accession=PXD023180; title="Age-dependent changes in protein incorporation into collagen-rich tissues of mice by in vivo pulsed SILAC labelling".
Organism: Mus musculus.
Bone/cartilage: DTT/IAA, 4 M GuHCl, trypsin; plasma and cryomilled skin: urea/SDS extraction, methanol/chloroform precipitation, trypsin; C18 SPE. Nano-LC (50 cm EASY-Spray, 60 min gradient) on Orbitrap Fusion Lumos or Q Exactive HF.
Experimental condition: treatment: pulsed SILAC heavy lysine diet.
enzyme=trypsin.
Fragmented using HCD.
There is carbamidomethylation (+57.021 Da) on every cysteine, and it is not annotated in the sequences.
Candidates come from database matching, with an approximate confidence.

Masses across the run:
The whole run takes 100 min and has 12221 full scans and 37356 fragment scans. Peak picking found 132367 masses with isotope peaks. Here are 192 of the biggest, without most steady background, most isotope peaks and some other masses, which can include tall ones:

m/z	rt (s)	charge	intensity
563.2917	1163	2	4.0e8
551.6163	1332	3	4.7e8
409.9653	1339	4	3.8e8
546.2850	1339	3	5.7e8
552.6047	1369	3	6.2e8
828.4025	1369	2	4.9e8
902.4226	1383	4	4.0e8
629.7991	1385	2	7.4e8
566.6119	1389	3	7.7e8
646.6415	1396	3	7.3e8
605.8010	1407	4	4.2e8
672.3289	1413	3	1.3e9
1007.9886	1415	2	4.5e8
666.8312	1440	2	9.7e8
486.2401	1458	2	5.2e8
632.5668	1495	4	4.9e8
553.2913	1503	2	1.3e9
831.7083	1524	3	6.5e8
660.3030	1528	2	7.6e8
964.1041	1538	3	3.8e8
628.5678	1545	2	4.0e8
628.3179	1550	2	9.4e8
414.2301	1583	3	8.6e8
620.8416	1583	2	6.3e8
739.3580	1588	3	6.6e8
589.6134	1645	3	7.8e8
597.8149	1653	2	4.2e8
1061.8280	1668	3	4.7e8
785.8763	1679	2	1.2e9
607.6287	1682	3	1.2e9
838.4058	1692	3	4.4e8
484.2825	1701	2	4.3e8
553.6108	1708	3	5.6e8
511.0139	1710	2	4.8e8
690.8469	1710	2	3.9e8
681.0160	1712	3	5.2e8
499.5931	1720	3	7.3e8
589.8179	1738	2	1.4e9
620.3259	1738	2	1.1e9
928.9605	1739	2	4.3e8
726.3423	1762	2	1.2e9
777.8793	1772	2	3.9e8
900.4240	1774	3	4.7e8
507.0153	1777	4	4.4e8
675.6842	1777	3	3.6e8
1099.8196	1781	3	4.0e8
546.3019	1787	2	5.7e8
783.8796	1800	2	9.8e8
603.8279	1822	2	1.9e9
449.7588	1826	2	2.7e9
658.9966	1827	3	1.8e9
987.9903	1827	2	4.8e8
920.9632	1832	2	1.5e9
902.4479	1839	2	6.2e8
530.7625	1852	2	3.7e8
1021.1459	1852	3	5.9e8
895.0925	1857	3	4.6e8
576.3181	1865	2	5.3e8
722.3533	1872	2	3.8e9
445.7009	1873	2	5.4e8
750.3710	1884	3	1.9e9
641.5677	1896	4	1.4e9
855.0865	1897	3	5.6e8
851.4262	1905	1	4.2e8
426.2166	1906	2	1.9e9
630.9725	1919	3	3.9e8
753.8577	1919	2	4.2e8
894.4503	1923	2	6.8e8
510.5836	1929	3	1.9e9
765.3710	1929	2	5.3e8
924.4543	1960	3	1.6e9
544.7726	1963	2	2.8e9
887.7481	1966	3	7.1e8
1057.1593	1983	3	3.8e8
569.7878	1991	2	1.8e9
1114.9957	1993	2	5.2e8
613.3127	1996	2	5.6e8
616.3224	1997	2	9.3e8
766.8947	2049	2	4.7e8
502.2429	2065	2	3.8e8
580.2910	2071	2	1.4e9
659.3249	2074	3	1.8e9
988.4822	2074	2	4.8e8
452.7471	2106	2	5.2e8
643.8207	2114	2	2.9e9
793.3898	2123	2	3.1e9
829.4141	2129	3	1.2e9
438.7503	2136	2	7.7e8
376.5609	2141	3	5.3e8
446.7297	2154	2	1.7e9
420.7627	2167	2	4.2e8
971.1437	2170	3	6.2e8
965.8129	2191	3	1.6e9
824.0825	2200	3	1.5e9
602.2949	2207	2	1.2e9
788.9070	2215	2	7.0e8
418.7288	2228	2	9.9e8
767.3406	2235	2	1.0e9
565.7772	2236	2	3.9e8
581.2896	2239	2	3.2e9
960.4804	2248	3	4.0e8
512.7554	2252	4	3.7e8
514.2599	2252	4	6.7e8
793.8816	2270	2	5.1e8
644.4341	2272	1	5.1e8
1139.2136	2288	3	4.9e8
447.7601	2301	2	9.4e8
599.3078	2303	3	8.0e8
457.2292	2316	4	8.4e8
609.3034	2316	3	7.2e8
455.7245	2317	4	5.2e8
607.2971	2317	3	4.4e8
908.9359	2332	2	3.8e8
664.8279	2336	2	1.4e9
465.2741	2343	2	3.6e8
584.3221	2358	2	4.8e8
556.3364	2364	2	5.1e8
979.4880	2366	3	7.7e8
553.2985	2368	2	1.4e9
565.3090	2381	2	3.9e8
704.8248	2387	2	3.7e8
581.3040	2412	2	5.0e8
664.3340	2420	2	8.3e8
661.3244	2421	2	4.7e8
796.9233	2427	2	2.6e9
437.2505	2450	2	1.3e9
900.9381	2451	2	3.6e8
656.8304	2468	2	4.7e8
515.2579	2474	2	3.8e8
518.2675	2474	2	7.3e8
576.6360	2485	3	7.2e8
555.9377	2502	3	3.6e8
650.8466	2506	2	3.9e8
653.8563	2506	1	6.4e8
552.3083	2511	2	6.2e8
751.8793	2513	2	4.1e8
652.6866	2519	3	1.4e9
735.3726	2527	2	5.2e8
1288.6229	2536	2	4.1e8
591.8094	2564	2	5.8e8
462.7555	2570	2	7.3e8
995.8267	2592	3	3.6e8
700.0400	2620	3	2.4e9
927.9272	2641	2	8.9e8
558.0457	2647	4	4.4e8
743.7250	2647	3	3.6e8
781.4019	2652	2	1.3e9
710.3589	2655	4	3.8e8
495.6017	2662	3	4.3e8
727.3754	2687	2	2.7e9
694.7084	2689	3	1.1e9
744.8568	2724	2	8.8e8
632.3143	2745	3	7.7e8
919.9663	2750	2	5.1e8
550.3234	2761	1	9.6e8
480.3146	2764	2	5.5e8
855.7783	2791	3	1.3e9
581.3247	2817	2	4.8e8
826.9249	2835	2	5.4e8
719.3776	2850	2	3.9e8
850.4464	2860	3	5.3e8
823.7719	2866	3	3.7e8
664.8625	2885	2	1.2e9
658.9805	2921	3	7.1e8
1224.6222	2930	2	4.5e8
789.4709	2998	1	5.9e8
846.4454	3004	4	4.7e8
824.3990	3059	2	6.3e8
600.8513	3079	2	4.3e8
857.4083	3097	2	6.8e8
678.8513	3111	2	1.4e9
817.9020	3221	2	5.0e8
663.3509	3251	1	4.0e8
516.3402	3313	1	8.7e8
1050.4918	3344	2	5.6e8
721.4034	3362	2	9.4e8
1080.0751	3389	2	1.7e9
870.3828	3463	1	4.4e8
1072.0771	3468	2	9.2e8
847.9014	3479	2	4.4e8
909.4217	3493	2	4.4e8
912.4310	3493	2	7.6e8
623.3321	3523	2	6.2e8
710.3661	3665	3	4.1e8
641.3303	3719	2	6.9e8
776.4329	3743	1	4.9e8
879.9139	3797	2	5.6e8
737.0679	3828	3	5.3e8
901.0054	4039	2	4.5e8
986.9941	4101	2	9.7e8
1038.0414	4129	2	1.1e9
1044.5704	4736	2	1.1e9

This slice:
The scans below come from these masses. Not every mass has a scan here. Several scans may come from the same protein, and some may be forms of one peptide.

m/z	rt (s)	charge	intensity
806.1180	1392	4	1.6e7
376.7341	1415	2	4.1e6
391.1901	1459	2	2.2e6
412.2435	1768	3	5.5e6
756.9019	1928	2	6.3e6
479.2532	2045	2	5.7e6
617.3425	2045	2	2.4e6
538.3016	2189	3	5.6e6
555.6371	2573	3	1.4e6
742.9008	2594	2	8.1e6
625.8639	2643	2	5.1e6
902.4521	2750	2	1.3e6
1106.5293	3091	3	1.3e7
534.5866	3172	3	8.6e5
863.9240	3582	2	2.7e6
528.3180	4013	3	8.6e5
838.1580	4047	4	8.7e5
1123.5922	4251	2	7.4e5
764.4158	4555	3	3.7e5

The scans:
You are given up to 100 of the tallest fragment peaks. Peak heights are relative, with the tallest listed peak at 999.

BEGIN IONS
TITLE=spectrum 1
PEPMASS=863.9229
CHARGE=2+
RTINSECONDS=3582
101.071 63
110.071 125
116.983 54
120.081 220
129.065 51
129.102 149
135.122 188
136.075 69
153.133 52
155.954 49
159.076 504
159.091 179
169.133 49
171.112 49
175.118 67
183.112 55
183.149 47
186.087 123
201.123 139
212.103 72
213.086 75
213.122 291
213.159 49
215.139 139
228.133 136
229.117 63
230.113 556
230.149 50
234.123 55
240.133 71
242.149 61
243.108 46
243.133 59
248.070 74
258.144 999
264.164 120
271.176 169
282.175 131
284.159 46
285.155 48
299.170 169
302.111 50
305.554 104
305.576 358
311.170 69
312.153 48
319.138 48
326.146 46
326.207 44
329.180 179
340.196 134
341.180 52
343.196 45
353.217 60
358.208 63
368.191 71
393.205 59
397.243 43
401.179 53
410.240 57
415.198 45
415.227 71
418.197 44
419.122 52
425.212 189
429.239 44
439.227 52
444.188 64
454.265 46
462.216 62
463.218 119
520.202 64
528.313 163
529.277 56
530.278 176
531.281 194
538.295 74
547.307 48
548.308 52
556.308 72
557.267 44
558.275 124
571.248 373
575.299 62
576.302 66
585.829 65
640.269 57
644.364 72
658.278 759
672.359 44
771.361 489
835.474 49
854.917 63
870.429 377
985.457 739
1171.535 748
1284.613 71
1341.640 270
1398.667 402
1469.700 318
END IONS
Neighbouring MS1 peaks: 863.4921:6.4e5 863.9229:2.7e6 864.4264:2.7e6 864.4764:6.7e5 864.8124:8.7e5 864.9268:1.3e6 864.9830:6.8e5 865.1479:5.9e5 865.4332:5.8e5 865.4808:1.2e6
Proposed peptide: TGVAGGLWDVLSCEEK[Label:13C(6)] 99%
Peaks accounted for: 101.071 = internal-AG-CO, 129.065 = internal-AG, 135.122 = y1-H2O, 153.133 = y1, 159.076 = b2, 159.091 = imm. W, 171.112 = internal-VA, 183.112 = internal-LS-H2O, 186.087 = internal-AGG, 201.123 = internal-LS, 213.159 = internal-VL, 228.133 = internal-GVA, 230.149 = a3, 240.133 = b3-H2O, 248.070 = internal-SC, 258.144 = b3, 264.164 = y2-H2O, 282.175 = y2, 285.155 = internal-GVAG, 299.170 = internal-AGGL, 302.111 = internal-WD, 311.170 = b4-H2O, 329.180 = b4, 368.191 = b5-H2O, 393.205 = y3-H2O, 401.179 = internal-WDV, 415.198 = internal-LWD, 419.122 = internal-CEE, 425.212 = b6-H2O, 528.313 = a7, 538.295 = b7-H2O, 556.308 = b7, 571.248 = y4, 640.269 = y5-H2O, 658.278 = y5, 771.361 = y6, 854.917 = precursor-H2O 2+, 870.429 = y7, 985.457 = y8, 1171.535 = y9, 1284.613 = y10, 1341.640 = y11, 1398.667 = y12, 1469.700 = y13

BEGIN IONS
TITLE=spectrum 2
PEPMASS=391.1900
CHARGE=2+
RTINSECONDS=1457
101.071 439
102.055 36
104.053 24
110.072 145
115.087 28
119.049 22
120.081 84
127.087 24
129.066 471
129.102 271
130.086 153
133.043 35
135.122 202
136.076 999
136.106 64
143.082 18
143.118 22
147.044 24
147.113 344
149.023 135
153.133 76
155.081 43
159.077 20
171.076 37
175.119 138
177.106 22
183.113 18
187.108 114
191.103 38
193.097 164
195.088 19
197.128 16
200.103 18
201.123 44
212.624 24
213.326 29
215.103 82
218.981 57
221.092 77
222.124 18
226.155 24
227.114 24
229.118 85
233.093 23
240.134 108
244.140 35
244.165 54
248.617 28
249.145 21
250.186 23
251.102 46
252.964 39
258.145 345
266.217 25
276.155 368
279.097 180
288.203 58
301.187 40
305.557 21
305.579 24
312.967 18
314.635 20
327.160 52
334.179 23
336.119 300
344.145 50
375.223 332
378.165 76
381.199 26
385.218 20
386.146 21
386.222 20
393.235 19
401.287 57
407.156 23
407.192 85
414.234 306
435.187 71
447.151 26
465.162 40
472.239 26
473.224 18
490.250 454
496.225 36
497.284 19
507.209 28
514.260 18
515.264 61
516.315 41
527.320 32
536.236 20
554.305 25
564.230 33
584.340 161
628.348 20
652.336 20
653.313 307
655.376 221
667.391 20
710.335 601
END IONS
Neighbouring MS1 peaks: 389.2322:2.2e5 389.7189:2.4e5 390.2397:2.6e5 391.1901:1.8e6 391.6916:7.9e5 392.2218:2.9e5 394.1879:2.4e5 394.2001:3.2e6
Proposed peptide: AGYDVEK 99%
Peaks accounted for: 101.071 = a2, 102.055 = imm. E, 129.066 = b2, 129.102 = y1-H2O, 130.086 = y1-NH3, 136.076 = imm. Y, 147.113 = y1, 187.108 = internal-DV-CO, 193.097 = internal-GY-CO, 201.123 = internal-VE-CO, 215.103 = internal-DV, 221.092 = internal-GY, 229.118 = internal-VE, 251.102 = internal-YD-CO, 258.145 = y2-H2O, 276.155 = y2, 279.097 = internal-YD, 327.160 = y5 2+, 336.119 = internal-GYD, 344.145 = internal-DVE, 375.223 = y3, 378.165 = internal-YDV, 407.156 = b4, 435.187 = internal-GYDV, 472.239 = y4-H2O, 473.224 = y4-NH3, 490.250 = y4, 507.209 = internal-YDVE, 653.313 = y5, 710.335 = y6

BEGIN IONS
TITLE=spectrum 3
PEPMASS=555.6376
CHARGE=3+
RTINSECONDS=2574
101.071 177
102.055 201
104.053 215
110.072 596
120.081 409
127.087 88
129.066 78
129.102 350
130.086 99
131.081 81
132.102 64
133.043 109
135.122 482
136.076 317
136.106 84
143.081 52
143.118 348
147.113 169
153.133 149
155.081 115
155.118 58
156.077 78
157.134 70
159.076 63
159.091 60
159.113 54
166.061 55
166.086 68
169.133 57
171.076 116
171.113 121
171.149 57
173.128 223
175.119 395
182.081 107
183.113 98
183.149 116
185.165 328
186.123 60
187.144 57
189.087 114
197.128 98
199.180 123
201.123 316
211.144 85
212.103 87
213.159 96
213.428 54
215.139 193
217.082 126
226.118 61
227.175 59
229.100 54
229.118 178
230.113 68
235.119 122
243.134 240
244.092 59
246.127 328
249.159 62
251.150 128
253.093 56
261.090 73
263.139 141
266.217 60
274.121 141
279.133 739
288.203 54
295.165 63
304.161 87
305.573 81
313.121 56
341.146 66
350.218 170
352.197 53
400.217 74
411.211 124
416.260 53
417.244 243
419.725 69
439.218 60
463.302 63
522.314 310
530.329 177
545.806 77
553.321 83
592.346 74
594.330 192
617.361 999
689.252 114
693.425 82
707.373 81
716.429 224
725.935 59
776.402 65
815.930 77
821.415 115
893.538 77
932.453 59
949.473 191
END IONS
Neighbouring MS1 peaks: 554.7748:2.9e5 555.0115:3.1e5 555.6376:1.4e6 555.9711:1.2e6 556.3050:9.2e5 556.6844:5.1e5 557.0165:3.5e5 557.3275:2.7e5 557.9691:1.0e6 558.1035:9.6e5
Proposed peptide: VLHLEDNQVSIIER 99%
Peaks accounted for: 101.071 = imm. Q, 102.055 = imm. E, 110.072 = imm. H, 175.119 = y1, 185.165 = a2, 213.159 = b2, 304.161 = y2, 350.218 = b3, 400.217 = y3-NH3, 411.211 = b7 2+, 417.244 = y3, 463.302 = b4, 530.329 = y4, 592.346 = b5, 617.361 = y5, 707.373 = b6, 716.429 = y6, 821.415 = b7, 932.453 = b8-NH3, 949.473 = b8

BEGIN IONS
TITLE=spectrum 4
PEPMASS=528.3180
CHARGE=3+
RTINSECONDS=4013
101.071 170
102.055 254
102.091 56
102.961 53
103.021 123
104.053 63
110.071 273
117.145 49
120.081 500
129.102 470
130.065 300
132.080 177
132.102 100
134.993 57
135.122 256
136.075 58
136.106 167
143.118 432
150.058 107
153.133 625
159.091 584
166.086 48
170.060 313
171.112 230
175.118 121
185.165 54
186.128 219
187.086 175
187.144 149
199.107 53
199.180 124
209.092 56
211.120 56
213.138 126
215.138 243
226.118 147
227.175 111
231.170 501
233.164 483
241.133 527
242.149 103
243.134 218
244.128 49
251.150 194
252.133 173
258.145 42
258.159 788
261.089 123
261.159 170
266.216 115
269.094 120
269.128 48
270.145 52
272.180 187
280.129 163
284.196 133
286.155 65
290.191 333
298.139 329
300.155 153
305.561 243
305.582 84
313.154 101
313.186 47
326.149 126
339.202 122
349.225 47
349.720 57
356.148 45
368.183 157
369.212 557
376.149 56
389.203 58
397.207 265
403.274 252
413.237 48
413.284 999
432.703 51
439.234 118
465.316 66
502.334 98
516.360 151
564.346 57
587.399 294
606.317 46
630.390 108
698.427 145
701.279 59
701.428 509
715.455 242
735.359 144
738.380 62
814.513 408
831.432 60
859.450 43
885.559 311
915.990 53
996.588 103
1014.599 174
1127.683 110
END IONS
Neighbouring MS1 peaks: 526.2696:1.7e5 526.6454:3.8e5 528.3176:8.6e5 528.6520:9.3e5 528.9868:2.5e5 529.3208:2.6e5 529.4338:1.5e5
Proposed peptide: WVGILEGLQAILHK[Label:13C(6)] 99%
Peaks accounted for: 101.071 = imm. Q, 102.055 = imm. E, 110.071 = imm. H, 135.122 = y1-H2O, 136.106 = y1-NH3, 153.133 = y1, 159.091 = imm. W, 258.159 = a2, 272.180 = y2-H2O, 284.196 = internal-GIL, 286.155 = b2, 290.191 = y2, 300.155 = internal-LEG, 313.186 = internal-LQA, 349.720 = y6-NH3 2+, 403.274 = y3, 413.237 = internal-GILE, 516.360 = y4, 564.346 = y10 2+, 587.399 = y5, 698.427 = y6-NH3, 715.455 = y6, 885.559 = y8, 996.588 = y9-H2O, 1014.599 = y9, 1127.683 = y10

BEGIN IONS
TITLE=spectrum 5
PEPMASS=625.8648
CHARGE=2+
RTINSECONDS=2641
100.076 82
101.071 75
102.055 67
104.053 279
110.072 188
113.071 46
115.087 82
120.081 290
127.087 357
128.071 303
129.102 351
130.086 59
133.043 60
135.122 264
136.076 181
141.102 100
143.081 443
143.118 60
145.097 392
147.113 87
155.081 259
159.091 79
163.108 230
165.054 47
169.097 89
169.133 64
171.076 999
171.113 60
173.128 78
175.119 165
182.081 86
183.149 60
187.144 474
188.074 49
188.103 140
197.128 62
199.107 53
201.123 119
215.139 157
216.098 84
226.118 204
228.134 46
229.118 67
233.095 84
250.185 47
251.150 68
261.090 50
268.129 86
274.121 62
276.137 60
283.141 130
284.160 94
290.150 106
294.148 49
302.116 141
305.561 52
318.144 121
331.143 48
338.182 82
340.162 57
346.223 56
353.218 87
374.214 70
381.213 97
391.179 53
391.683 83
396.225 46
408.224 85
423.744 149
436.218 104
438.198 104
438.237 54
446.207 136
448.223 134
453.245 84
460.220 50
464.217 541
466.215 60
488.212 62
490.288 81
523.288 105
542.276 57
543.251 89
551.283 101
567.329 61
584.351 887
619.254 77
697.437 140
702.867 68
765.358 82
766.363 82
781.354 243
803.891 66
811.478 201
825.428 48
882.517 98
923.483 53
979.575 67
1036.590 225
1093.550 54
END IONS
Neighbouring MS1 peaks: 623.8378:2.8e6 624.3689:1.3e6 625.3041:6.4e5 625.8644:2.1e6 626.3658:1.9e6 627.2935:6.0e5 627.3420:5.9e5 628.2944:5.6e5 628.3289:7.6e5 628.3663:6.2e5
Proposed peptide: TLGPANLPLAQR 99%
Peaks accounted for: 101.071 = imm. Q, 175.119 = y1, 187.144 = a2, 197.128 = b2-H2O, 215.139 = b2, 374.214 = y3, 490.288 = y9 2+, 567.329 = y5-NH3, 584.351 = y5, 697.437 = y6, 811.478 = y7, 882.517 = y8, 979.575 = y9, 1036.590 = y10

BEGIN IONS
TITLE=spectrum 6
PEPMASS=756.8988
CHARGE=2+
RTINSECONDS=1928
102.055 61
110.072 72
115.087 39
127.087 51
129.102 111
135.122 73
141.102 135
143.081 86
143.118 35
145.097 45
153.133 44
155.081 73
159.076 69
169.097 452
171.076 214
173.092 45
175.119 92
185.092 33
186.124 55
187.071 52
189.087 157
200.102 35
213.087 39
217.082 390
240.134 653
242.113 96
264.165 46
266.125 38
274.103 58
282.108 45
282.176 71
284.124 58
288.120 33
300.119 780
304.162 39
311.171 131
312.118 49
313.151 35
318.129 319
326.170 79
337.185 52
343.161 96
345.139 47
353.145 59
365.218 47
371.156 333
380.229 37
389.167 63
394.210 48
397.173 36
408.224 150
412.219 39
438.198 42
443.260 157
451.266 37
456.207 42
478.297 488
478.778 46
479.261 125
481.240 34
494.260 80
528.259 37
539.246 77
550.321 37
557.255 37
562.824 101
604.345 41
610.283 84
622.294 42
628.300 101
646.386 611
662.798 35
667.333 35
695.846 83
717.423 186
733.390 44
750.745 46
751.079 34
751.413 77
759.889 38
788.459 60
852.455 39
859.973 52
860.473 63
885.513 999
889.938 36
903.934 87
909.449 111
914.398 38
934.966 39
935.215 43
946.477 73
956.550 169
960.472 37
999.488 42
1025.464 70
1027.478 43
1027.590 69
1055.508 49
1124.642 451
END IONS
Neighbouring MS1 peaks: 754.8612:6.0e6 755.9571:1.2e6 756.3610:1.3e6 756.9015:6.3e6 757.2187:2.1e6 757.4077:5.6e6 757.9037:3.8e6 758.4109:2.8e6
Proposed peptide: SETAPAAPAAPAPVEK[Label:13C(6)] 90%
Peaks accounted for: 102.055 = imm. E, 115.087 = internal-AA-CO, 135.122 = y1-H2O, 141.102 = internal-AP-CO, 143.081 = internal-AA, 145.097 = internal-TA-CO, 153.133 = y1, 155.081 = internal-TA-H2O, 169.097 = internal-AP, 173.092 = internal-TA, 189.087 = a2, 217.082 = b2, 240.134 = internal-APA, 264.165 = y2-H2O, 282.176 = y2, 300.119 = b3-H2O, 311.171 = internal-APAA, 318.129 = b3, 326.170 = internal-PVE, 337.185 = internal-PAAP, 365.218 = internal-PAPV, 371.156 = b4-H2O, 389.167 = b4, 408.224 = internal-PAAPA, 443.260 = y9 2+, 478.297 = y4, 478.778 = y10 2+, 479.261 = internal-PAAPAA, 494.260 = internal-PAPVE, 539.246 = b6-H2O, 557.255 = b6, 562.824 = y12 2+, 610.283 = b7-H2O, 628.300 = b7, 646.386 = y6, 717.423 = y7, 788.459 = y8, 885.513 = y9, 956.550 = y10, 1027.590 = y11, 1124.642 = y12

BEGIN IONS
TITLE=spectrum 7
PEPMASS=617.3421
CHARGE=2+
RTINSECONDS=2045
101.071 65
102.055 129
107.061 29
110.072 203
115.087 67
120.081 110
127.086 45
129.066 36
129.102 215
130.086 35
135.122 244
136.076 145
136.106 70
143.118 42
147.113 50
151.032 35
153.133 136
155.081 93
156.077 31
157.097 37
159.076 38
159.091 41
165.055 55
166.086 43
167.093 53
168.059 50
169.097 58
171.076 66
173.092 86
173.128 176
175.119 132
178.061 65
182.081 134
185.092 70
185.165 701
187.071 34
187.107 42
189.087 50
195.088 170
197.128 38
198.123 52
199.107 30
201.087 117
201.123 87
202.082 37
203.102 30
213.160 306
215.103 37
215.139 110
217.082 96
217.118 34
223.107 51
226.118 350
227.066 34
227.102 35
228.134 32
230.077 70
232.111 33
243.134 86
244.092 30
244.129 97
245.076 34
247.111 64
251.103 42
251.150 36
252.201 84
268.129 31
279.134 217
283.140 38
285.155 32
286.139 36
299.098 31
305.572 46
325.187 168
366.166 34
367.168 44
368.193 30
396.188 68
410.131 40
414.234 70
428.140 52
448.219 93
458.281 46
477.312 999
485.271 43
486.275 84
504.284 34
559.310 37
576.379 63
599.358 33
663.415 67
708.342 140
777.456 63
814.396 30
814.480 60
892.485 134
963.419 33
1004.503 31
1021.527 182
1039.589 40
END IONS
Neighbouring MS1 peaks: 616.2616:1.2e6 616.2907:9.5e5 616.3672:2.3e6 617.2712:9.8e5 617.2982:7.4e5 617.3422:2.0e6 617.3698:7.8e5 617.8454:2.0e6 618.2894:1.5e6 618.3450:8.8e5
Proposed peptide: VLEDNSVPQVK[Label:13C(6)] 99%
Peaks accounted for: 101.071 = imm. Q, 102.055 = imm. E, 135.122 = y1-H2O, 136.106 = y1-NH3, 153.133 = y1, 185.165 = a2, 213.160 = b2, 252.201 = y2, 325.187 = internal-VPQ, 477.312 = y4, 576.379 = y5, 663.415 = y6, 777.456 = y7, 892.485 = y8, 1004.503 = y9-NH3, 1021.527 = y9

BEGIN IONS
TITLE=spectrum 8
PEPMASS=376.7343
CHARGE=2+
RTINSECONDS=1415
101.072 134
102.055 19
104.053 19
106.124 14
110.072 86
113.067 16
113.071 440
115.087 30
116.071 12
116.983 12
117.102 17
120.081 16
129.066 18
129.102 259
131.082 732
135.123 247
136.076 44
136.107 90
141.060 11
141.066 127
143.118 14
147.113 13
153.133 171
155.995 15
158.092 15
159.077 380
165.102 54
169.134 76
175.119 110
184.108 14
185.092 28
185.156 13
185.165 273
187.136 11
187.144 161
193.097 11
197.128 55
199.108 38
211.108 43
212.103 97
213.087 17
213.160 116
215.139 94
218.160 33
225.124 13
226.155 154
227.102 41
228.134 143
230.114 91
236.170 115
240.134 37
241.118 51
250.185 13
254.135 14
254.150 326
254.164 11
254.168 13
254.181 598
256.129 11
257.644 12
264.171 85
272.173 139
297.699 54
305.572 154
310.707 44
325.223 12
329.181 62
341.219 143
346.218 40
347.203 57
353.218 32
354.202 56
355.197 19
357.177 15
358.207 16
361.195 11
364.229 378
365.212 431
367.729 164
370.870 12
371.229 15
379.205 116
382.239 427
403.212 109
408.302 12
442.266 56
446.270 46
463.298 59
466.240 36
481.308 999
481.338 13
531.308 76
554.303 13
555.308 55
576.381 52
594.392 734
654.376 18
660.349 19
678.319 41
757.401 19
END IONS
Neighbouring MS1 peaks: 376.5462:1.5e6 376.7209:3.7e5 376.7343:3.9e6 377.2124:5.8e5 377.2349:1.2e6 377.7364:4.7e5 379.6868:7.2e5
Proposed peptide: GTLVQTK[Label:13C(6)] 99%
Peaks accounted for: 101.072 = imm. Q, 131.082 = a2, 135.123 = y1-H2O, 136.107 = y1-NH3, 141.066 = b2-H2O, 153.133 = y1, 159.077 = b2, 185.165 = internal-LV-CO, 187.144 = internal-TL-CO, 197.128 = internal-TL-H2O, 212.103 = internal-QT-H2O, 213.160 = internal-LV, 215.139 = internal-TL, 228.134 = internal-VQ, 230.114 = internal-QT, 236.170 = y2-H2O, 254.150 = b3-H2O, 254.181 = y2, 297.699 = y5 2+, 329.181 = internal-VQT, 341.219 = internal-LVQ, 353.218 = b4-H2O, 364.229 = y3-H2O, 365.212 = y3-NH3, 367.729 = precursor-H2O 2+, 371.229 = b4, 382.239 = y3, 442.266 = internal-TLVQ, 463.298 = y4-H2O, 481.308 = y4, 576.381 = y5-H2O, 594.392 = y5

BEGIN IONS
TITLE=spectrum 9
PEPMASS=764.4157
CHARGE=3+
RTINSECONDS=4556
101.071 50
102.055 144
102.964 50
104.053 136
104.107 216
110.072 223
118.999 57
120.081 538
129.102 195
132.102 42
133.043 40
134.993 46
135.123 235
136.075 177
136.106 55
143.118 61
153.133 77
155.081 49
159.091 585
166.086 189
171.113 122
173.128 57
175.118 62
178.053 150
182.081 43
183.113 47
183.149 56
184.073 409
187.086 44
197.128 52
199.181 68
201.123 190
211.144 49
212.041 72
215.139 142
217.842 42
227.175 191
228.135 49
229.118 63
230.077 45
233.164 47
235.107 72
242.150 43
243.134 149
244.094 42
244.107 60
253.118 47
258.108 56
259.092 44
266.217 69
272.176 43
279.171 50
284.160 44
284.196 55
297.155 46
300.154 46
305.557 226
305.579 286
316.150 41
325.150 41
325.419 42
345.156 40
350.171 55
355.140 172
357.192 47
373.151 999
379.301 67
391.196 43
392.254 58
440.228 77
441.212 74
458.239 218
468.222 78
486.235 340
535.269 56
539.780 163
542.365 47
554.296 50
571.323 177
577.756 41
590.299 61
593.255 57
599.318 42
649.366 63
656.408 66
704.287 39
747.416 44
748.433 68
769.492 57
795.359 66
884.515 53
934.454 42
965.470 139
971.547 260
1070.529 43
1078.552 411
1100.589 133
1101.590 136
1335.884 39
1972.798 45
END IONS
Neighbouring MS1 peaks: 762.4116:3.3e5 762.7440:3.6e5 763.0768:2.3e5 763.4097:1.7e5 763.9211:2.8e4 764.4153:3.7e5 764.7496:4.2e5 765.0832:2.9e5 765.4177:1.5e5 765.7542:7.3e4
Proposed peptide: IGLLDHVTNDIESDINYLLK[Label:13C(6)] 99%
Peaks accounted for: 102.055 = imm. E, 110.072 = imm. H, 135.123 = y1-H2O, 136.075 = imm. Y, 136.106 = y1-NH3, 143.118 = a2, 153.133 = y1, 171.113 = b2, 266.217 = y2, 284.196 = b3, 379.301 = y3, 539.780 = b10 2+, 542.365 = y4, 649.366 = b6, 656.408 = y5, 748.433 = b7, 769.492 = y6, 884.515 = y7, 971.547 = y8, 1078.552 = b10, 1100.589 = y9, 1101.590 = y9 iso1

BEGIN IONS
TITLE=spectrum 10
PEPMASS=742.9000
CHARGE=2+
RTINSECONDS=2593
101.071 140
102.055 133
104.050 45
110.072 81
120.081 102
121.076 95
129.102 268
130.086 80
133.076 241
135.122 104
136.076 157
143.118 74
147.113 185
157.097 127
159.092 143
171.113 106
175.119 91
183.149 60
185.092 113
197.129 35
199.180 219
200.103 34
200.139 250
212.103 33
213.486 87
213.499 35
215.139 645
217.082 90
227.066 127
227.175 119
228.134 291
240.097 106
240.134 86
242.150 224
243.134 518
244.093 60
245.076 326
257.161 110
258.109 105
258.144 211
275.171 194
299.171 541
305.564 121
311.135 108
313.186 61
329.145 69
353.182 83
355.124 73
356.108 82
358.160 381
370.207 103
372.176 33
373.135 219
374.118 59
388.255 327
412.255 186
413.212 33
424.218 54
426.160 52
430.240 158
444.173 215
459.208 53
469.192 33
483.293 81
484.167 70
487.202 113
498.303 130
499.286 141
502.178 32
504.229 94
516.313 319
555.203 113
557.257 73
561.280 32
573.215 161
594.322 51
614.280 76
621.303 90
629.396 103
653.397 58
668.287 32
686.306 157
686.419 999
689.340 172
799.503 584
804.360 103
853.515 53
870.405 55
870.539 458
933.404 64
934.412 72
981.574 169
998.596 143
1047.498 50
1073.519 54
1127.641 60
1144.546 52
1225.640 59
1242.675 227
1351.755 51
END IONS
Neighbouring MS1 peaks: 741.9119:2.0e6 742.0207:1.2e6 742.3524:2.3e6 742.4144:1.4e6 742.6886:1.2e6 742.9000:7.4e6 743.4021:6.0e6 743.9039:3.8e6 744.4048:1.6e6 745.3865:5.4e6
Proposed peptide: IEDEQAIGIQLQK 99%
Peaks accounted for: 101.071 = imm. Q, 102.055 = imm. E, 129.102 = y1-H2O, 130.086 = y1-NH3, 143.118 = internal-IG-CO, 147.113 = y1, 171.113 = internal-IG, 200.103 = internal-QA, 215.139 = a2, 217.082 = internal-ED-CO, 227.066 = internal-ED-H2O, 240.097 = internal-EQ-H2O, 242.150 = internal-IQ, 243.134 = b2, 245.076 = internal-ED, 257.161 = y2-H2O, 258.109 = internal-EQ, 258.144 = y2-NH3, 275.171 = y2, 299.171 = internal-GIQ, 311.135 = internal-EQA-H2O, 313.186 = internal-QAI, 329.145 = internal-EQA, 355.124 = internal-DEQ-H2O, 356.108 = internal-EDE-H2O, 358.160 = b3, 370.207 = internal-QLQ, 373.135 = internal-DEQ, 374.118 = internal-EDE, 388.255 = y3, 412.255 = internal-IGIQ, 444.173 = internal-DEQA, 459.208 = a4, 469.192 = b4-H2O, 483.293 = internal-IQLQ, 487.202 = b4, 498.303 = y4-H2O, 499.286 = y4-NH3, 502.178 = internal-EDEQ, 516.313 = y4, 629.396 = y5, 668.287 = b6-H2O, 686.419 = y6, 799.503 = y7, 853.515 = y8-NH3, 870.539 = y8, 981.574 = y9-NH3, 998.596 = y9, 1127.641 = y10, 1225.640 = y11-NH3, 1242.675 = y11

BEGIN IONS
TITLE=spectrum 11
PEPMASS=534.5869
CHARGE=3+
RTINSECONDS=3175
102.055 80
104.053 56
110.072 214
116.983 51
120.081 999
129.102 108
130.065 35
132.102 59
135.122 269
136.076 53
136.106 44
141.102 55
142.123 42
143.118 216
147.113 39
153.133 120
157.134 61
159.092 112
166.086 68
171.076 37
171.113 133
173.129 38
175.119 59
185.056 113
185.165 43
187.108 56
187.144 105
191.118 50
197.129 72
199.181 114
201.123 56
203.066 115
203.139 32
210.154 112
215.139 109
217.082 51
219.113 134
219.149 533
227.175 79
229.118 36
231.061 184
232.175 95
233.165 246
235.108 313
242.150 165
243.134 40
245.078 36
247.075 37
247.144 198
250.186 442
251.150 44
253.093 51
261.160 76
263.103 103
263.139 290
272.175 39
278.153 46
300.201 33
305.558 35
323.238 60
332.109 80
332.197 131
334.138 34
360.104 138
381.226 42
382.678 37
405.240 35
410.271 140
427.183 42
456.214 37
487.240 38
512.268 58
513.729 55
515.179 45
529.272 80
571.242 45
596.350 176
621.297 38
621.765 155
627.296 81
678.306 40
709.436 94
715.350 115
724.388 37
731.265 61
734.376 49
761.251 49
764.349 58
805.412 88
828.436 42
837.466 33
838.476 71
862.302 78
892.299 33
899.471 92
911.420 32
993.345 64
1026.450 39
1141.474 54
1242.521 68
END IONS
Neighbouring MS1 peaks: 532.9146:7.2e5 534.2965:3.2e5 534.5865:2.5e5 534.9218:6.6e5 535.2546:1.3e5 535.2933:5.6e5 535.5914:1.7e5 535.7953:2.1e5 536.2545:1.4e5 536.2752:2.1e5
Proposed peptide: VFITDDFHDMMPK[Label:13C(6)] 99%
Peaks accounted for: 104.053 = imm. M, 110.072 = imm. H, 120.081 = imm. F, 135.122 = y1-H2O, 136.106 = y1-NH3, 153.133 = y1, 191.118 = y3 2+, 219.149 = a2, 232.175 = y2-H2O, 247.144 = b2, 250.186 = y2, 332.109 = internal-TDD, 381.226 = y3, 382.678 = y6 2+, 456.214 = y7 2+, 512.268 = y4, 513.729 = y8 2+, 571.242 = y9 2+, 621.765 = y10 2+, 627.296 = y5, 678.306 = y11 2+, 764.349 = y6, 911.420 = y7, 1026.450 = y8, 1141.474 = y9, 1242.521 = y10

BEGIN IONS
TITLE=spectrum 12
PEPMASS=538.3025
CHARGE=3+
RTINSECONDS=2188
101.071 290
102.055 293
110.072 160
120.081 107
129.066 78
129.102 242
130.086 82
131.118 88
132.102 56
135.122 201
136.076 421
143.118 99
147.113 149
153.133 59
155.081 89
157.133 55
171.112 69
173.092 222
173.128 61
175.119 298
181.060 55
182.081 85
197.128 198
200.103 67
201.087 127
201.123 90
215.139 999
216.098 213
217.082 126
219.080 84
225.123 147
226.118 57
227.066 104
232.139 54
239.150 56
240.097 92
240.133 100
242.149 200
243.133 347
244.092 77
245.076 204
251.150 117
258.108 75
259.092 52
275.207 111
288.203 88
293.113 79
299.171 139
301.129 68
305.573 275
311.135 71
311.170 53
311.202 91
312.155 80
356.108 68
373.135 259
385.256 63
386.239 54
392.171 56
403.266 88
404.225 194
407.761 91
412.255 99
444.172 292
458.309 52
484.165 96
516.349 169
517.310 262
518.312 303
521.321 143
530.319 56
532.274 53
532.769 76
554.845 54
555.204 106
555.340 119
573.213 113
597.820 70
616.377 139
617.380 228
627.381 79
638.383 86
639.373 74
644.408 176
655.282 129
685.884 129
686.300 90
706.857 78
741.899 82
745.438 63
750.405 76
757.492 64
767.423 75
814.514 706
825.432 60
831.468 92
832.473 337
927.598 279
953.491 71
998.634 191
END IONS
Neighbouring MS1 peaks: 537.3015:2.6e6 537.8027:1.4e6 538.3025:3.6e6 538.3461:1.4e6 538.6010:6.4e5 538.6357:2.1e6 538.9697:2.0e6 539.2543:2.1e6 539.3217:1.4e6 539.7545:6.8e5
Against scan 10, the neutral mass is about 128.10 Da heavier. Shared peaks include that scan's b2 and y1. Shifted by that mass: that scan's y2 to 403.266 (y3 here), y3 to 516.349 (y4 here), y4 to 644.408 (y5 here), y5 to 757.492 (y6 here), y6 to 814.514 (y7 here).
Proposed peptide: IEDEQAIGIQLQKK 99%
Peaks accounted for: 101.071 = imm. Q, 102.055 = imm. E, 129.102 = y1-H2O, 130.086 = y1-NH3, 147.113 = y1, 215.139 = a2, 225.123 = b2-H2O, 242.149 = internal-AIG, 243.133 = b2, 275.207 = y2, 299.171 = internal-GIQ, 373.135 = internal-DEQ, 385.256 = y3-H2O, 386.239 = y3-NH3, 403.266 = y3, 407.761 = y7 2+, 412.255 = internal-IGIQ, 444.172 = internal-DEQA, 516.349 = y4, 555.340 = y10-NH3 2+, 627.381 = y5-NH3, 644.408 = y5, 685.884 = y12 2+, 686.300 = b6, 741.899 = y13-NH3 2+, 750.405 = y13 2+, 757.492 = y6, 814.514 = y7, 927.598 = y8, 998.634 = y9

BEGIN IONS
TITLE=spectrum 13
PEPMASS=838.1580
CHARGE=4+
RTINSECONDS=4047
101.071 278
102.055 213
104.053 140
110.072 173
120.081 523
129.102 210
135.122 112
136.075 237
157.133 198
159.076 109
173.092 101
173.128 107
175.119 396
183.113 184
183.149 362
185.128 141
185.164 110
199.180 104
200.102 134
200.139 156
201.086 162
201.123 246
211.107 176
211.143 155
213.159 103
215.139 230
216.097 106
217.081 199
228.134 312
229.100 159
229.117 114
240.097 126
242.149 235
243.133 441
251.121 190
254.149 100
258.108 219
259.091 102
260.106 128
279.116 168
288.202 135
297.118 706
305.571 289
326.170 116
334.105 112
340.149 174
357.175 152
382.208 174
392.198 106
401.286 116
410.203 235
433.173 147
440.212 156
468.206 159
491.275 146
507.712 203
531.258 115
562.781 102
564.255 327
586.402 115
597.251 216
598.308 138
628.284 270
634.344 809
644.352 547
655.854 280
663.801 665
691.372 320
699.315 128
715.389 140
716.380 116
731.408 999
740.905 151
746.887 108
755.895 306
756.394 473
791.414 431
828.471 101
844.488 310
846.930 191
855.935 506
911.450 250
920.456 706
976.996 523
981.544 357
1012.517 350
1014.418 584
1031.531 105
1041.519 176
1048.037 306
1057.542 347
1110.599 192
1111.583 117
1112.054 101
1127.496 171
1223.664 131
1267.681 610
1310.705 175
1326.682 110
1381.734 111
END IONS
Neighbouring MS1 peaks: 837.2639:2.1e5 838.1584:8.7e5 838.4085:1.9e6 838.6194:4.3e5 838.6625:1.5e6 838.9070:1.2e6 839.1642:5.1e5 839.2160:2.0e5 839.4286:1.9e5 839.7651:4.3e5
Proposed peptide: [Gln->pyro-Glu]-QVEQEKCELQAALEEAEASLEHEEGKILR 50% / [Gln->pyro-Glu]-QVEQEKCEIQAALEEAEASLEHEEGKILR 50%
Leucine and isoleucine cannot be told apart here.
Peaks accounted for (best match): 101.071 = imm. Q, 102.055 = imm. E, 110.072 = imm. H, 157.133 = internal-AL-CO, 159.076 = internal-AS, 173.092 = internal-EA-CO, 173.128 = internal-SL-CO, 175.119 = y1, 183.113 = a2, 185.128 = internal-AL, 200.102 = internal-QA, 201.086 = internal-EA, 201.123 = internal-SL, 211.107 = b2, 215.139 = internal-EL-CO, 229.117 = internal-VE, 240.097 = internal-EQ-H2O, 242.149 = internal-LQ, 243.133 = internal-EL, 258.108 = internal-EQ, 259.091 = internal-EE, 288.202 = y2, 340.149 = b3, 357.175 = internal-VEQ, 401.286 = y3, 440.212 = a4, 468.206 = b4, 491.275 = y8 2+, 507.712 = b8 2+, 531.258 = internal-KCEL, 564.255 = b9 2+, 586.402 = y5, 597.251 = b5, 628.284 = b10 2+, 655.854 = y11 2+, 663.801 = b11 2+, 691.372 = y12 2+, 699.315 = b12 2+, 746.887 = y13-H2O 2+, 755.895 = y13 2+, 756.394 = y13 2+ iso1, 791.414 = y14 2+, 844.488 = y7, 846.930 = y15-H2O 2+, 855.935 = y15 2+, 911.450 = y16-H2O 2+, 920.456 = y16 2+, 976.996 = y17 2+, 981.544 = y8, 1012.517 = y18 2+, 1014.418 = b8, 1048.037 = y19 2+, 1110.599 = y9, 1112.054 = y20 2+, 1127.496 = b9, 1223.664 = y10, 1310.705 = y11, 1381.734 = y12

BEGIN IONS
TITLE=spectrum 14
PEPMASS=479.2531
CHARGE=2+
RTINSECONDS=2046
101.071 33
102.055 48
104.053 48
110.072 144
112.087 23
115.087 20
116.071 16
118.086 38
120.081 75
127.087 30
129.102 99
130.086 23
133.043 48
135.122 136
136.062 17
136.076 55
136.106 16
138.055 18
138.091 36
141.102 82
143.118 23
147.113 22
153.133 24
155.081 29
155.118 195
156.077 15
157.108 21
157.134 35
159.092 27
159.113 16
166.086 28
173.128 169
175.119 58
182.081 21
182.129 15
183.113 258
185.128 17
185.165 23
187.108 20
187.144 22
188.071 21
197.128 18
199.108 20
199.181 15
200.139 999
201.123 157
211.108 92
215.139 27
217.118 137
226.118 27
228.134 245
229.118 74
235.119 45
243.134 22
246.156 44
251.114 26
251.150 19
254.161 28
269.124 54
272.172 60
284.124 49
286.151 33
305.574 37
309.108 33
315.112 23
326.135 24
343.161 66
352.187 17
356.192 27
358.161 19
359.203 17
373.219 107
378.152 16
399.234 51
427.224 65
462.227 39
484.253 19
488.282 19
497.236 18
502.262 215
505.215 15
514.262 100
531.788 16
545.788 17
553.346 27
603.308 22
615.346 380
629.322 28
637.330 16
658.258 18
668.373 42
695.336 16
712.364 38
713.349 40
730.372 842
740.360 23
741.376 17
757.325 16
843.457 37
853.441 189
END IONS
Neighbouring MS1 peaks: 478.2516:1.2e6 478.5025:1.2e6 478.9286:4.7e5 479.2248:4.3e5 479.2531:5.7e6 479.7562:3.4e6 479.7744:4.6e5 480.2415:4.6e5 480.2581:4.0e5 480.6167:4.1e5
Proposed peptide: NLDQDKPK 85%
Peaks accounted for: 101.071 = imm. Q, 129.102 = y1-H2O, 130.086 = y1-NH3, 147.113 = y1, 200.139 = a2, 201.123 = internal-LD-CO, 211.108 = b2-NH3, 228.134 = b2, 229.118 = internal-LD, 326.135 = b3-NH3, 343.161 = b3, 615.346 = y5, 712.364 = y6-H2O, 713.349 = y6-NH3, 730.372 = y6, 843.457 = y7

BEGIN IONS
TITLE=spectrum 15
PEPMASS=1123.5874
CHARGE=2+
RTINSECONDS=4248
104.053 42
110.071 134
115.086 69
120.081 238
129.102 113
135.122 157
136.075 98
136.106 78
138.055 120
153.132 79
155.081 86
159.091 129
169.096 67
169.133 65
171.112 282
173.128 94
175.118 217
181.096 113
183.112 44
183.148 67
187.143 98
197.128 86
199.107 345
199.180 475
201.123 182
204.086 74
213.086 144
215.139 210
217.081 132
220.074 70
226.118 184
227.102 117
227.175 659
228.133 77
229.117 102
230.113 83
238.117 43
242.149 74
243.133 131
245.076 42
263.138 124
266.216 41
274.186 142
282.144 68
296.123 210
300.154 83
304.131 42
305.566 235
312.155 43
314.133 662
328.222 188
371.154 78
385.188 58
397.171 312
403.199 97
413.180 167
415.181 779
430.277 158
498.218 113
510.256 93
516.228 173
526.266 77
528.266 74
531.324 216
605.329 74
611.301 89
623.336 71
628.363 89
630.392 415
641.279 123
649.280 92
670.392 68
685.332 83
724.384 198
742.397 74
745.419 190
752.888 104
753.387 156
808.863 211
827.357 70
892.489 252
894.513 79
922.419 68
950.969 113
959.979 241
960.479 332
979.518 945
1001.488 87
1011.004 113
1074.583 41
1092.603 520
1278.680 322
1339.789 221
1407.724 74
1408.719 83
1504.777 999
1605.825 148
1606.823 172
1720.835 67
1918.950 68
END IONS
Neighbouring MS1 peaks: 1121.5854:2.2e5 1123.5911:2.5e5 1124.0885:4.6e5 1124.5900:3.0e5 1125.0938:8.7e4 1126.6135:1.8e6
Proposed peptide: LLTPTDTPEWLSFDVTGVVR 99%
Peaks accounted for: 120.081 = imm. F, 159.091 = imm. W, 171.112 = internal-TP-CO, 173.128 = internal-LS-CO, 175.118 = y1, 181.096 = internal-TP-H2O, 183.112 = internal-LS-H2O, 187.143 = internal-LT-CO, 197.128 = internal-LT-H2O, 199.107 = internal-TP, 199.180 = a2, 201.123 = internal-LS, 215.139 = internal-LT, 217.081 = internal-TD, 227.102 = internal-PE, 227.175 = b2, 274.186 = y2, 282.144 = internal-TPT-H2O, 296.123 = internal-PTD-H2O, 300.154 = internal-TPT, 314.133 = internal-PTD, 328.222 = b3, 413.180 = internal-PEW, 415.181 = internal-TPTD, 430.277 = y4, 526.266 = internal-PEWL, 531.324 = y5, 623.336 = b6-H2O, 630.392 = y6, 641.279 = internal-PTDTPE, 724.384 = b7-H2O, 742.397 = b7, 745.419 = y7, 752.888 = y13 2+, 753.387 = y13 2+ iso1, 892.489 = y8, 950.969 = y17-H2O 2+, 959.979 = y17 2+, 960.479 = y17 2+ iso1, 979.518 = y9, 1001.488 = y18-H2O 2+, 1074.583 = y10-H2O, 1092.603 = y10, 1278.680 = y11, 1407.724 = y12, 1408.719 = y12 iso1, 1504.777 = y13, 1605.825 = y14, 1606.823 = y14 iso1, 1720.835 = y15, 1918.950 = y17

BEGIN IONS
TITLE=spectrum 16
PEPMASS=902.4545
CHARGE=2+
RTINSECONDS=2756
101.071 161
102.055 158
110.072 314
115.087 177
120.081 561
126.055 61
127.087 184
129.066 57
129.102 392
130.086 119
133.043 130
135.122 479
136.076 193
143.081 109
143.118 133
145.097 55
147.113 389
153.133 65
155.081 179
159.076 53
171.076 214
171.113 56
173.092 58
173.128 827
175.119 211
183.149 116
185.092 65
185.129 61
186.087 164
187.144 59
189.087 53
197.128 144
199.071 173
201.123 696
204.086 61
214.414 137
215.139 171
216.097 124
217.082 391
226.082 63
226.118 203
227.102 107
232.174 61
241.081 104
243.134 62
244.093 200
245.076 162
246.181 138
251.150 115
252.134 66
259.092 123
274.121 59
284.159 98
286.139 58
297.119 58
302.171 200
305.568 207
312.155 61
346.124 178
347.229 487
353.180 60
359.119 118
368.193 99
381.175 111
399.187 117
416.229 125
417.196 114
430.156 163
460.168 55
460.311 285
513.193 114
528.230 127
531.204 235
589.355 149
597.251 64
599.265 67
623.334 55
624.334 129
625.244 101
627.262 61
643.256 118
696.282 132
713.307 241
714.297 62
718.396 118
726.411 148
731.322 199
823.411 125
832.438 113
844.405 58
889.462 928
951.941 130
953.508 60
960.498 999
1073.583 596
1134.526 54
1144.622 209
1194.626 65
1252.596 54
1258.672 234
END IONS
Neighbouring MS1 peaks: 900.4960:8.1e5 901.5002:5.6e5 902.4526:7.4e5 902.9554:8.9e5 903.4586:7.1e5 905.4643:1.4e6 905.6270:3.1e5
Proposed peptide: SLTDENALAGNEELTVK 99%
Peaks accounted for: 101.071 = internal-AG-CO, 102.055 = imm. E, 129.066 = internal-AG, 129.102 = y1-H2O, 130.086 = y1-NH3, 147.113 = y1, 173.128 = a2, 185.129 = internal-AL, 186.087 = internal-NA, 187.144 = internal-LT-CO, 189.087 = internal-TD-CO, 197.128 = internal-LT-H2O, 199.071 = internal-TD-H2O, 201.123 = b2, 215.139 = internal-LT, 216.097 = internal-EN-CO, 217.082 = internal-TD, 226.082 = internal-EN-H2O, 241.081 = internal-EE-H2O, 243.134 = internal-EL, 244.093 = internal-EN, 245.076 = internal-DE, 246.181 = y2, 259.092 = internal-EE, 284.159 = b3-H2O, 302.171 = b3, 346.124 = internal-TDE, 347.229 = y3, 359.119 = internal-DEN, 399.187 = b4-H2O, 417.196 = b4, 430.156 = internal-DENA, 460.168 = internal-TDEN, 460.311 = y4, 528.230 = b5-H2O, 589.355 = y5, 643.256 = b6-NH3, 713.307 = b7-H2O, 714.297 = b7-NH3, 718.396 = y6, 731.322 = b7, 832.438 = y7, 844.405 = b8, 889.462 = y8, 960.498 = y9, 1073.583 = y10, 1144.622 = y11, 1258.672 = y12

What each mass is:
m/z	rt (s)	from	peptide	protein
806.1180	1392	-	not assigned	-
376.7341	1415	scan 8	GTLVQTK[Label:13C(6)]	H1-3 (or a close relative)
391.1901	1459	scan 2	AGYDVEK	H1-3 (or a close relative)
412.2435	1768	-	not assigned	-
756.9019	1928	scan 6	SETAPAAPAAPAPVEK[Label:13C(6)]	H1-3
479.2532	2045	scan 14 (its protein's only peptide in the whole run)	NLDQDKPK	Pnma5 (rests on one peptide)
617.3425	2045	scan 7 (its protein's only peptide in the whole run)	VLEDNSVPQVK[Label:13C(6)]	Pdhb (rests on one peptide)
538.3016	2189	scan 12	IEDEQAIGIQLQKK	Myh2
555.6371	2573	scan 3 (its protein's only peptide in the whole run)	VLHLEDNQVSIIER	Slit3 (rests on one peptide)
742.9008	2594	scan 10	IEDEQAIGIQLQK	Myh2
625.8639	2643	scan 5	TLGPANLPLAQR	Ace
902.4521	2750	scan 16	SLTDENALAGNEELTVK	Hsp90b1
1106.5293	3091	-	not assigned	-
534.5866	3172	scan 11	VFITDDFHDMMPK[Label:13C(6)]	Hsp90b1
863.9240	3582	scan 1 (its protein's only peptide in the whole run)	TGVAGGLWDVLSCEEK[Label:13C(6)]	Mrc1 (rests on one peptide)
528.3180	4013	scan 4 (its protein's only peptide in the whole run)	WVGILEGLQAILHK[Label:13C(6)]	Cdc42bpb (rests on one peptide)
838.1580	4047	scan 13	[Gln->pyro-Glu]-QVEQEKCELQAALEEAEASLEHEEGKILR (I or L uncertain)	Myh2 (or a close relative)
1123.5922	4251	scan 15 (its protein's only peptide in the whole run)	LLTPTDTPEWLSFDVTGVVR	Tgfb1 (rests on one peptide)
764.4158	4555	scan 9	IGLLDHVTNDIESDINYLLK[Label:13C(6)]	Ace

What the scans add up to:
- Scans 2, 6 and 8: 3 peptides of Histone H1.3 (H1-3, P43277). These scans cover residues 2-17, 70-76 and 92-98 of its 221 residues. 2 of the peptides could also come from a close relative.
- Scans 5 and 9: 2 peptides of Angiotensin-converting enzyme (Ace, P09470). These scans cover residues 131-142 and 442-461 of its 1312 residues.
- Scans 10, 12 and 13: 3 peptides of Myosin-2 (Myh2, G3UW82). These scans cover residues 1101-1114 and 1539-1567 of its 1942 residues. 1 of the peptides could also come from a close relative.
- Scans 11 and 16: 2 peptides of Endoplasmin (Hsp90b1, P08113). These scans cover residues 119-135 and 416-428 of its 802 residues.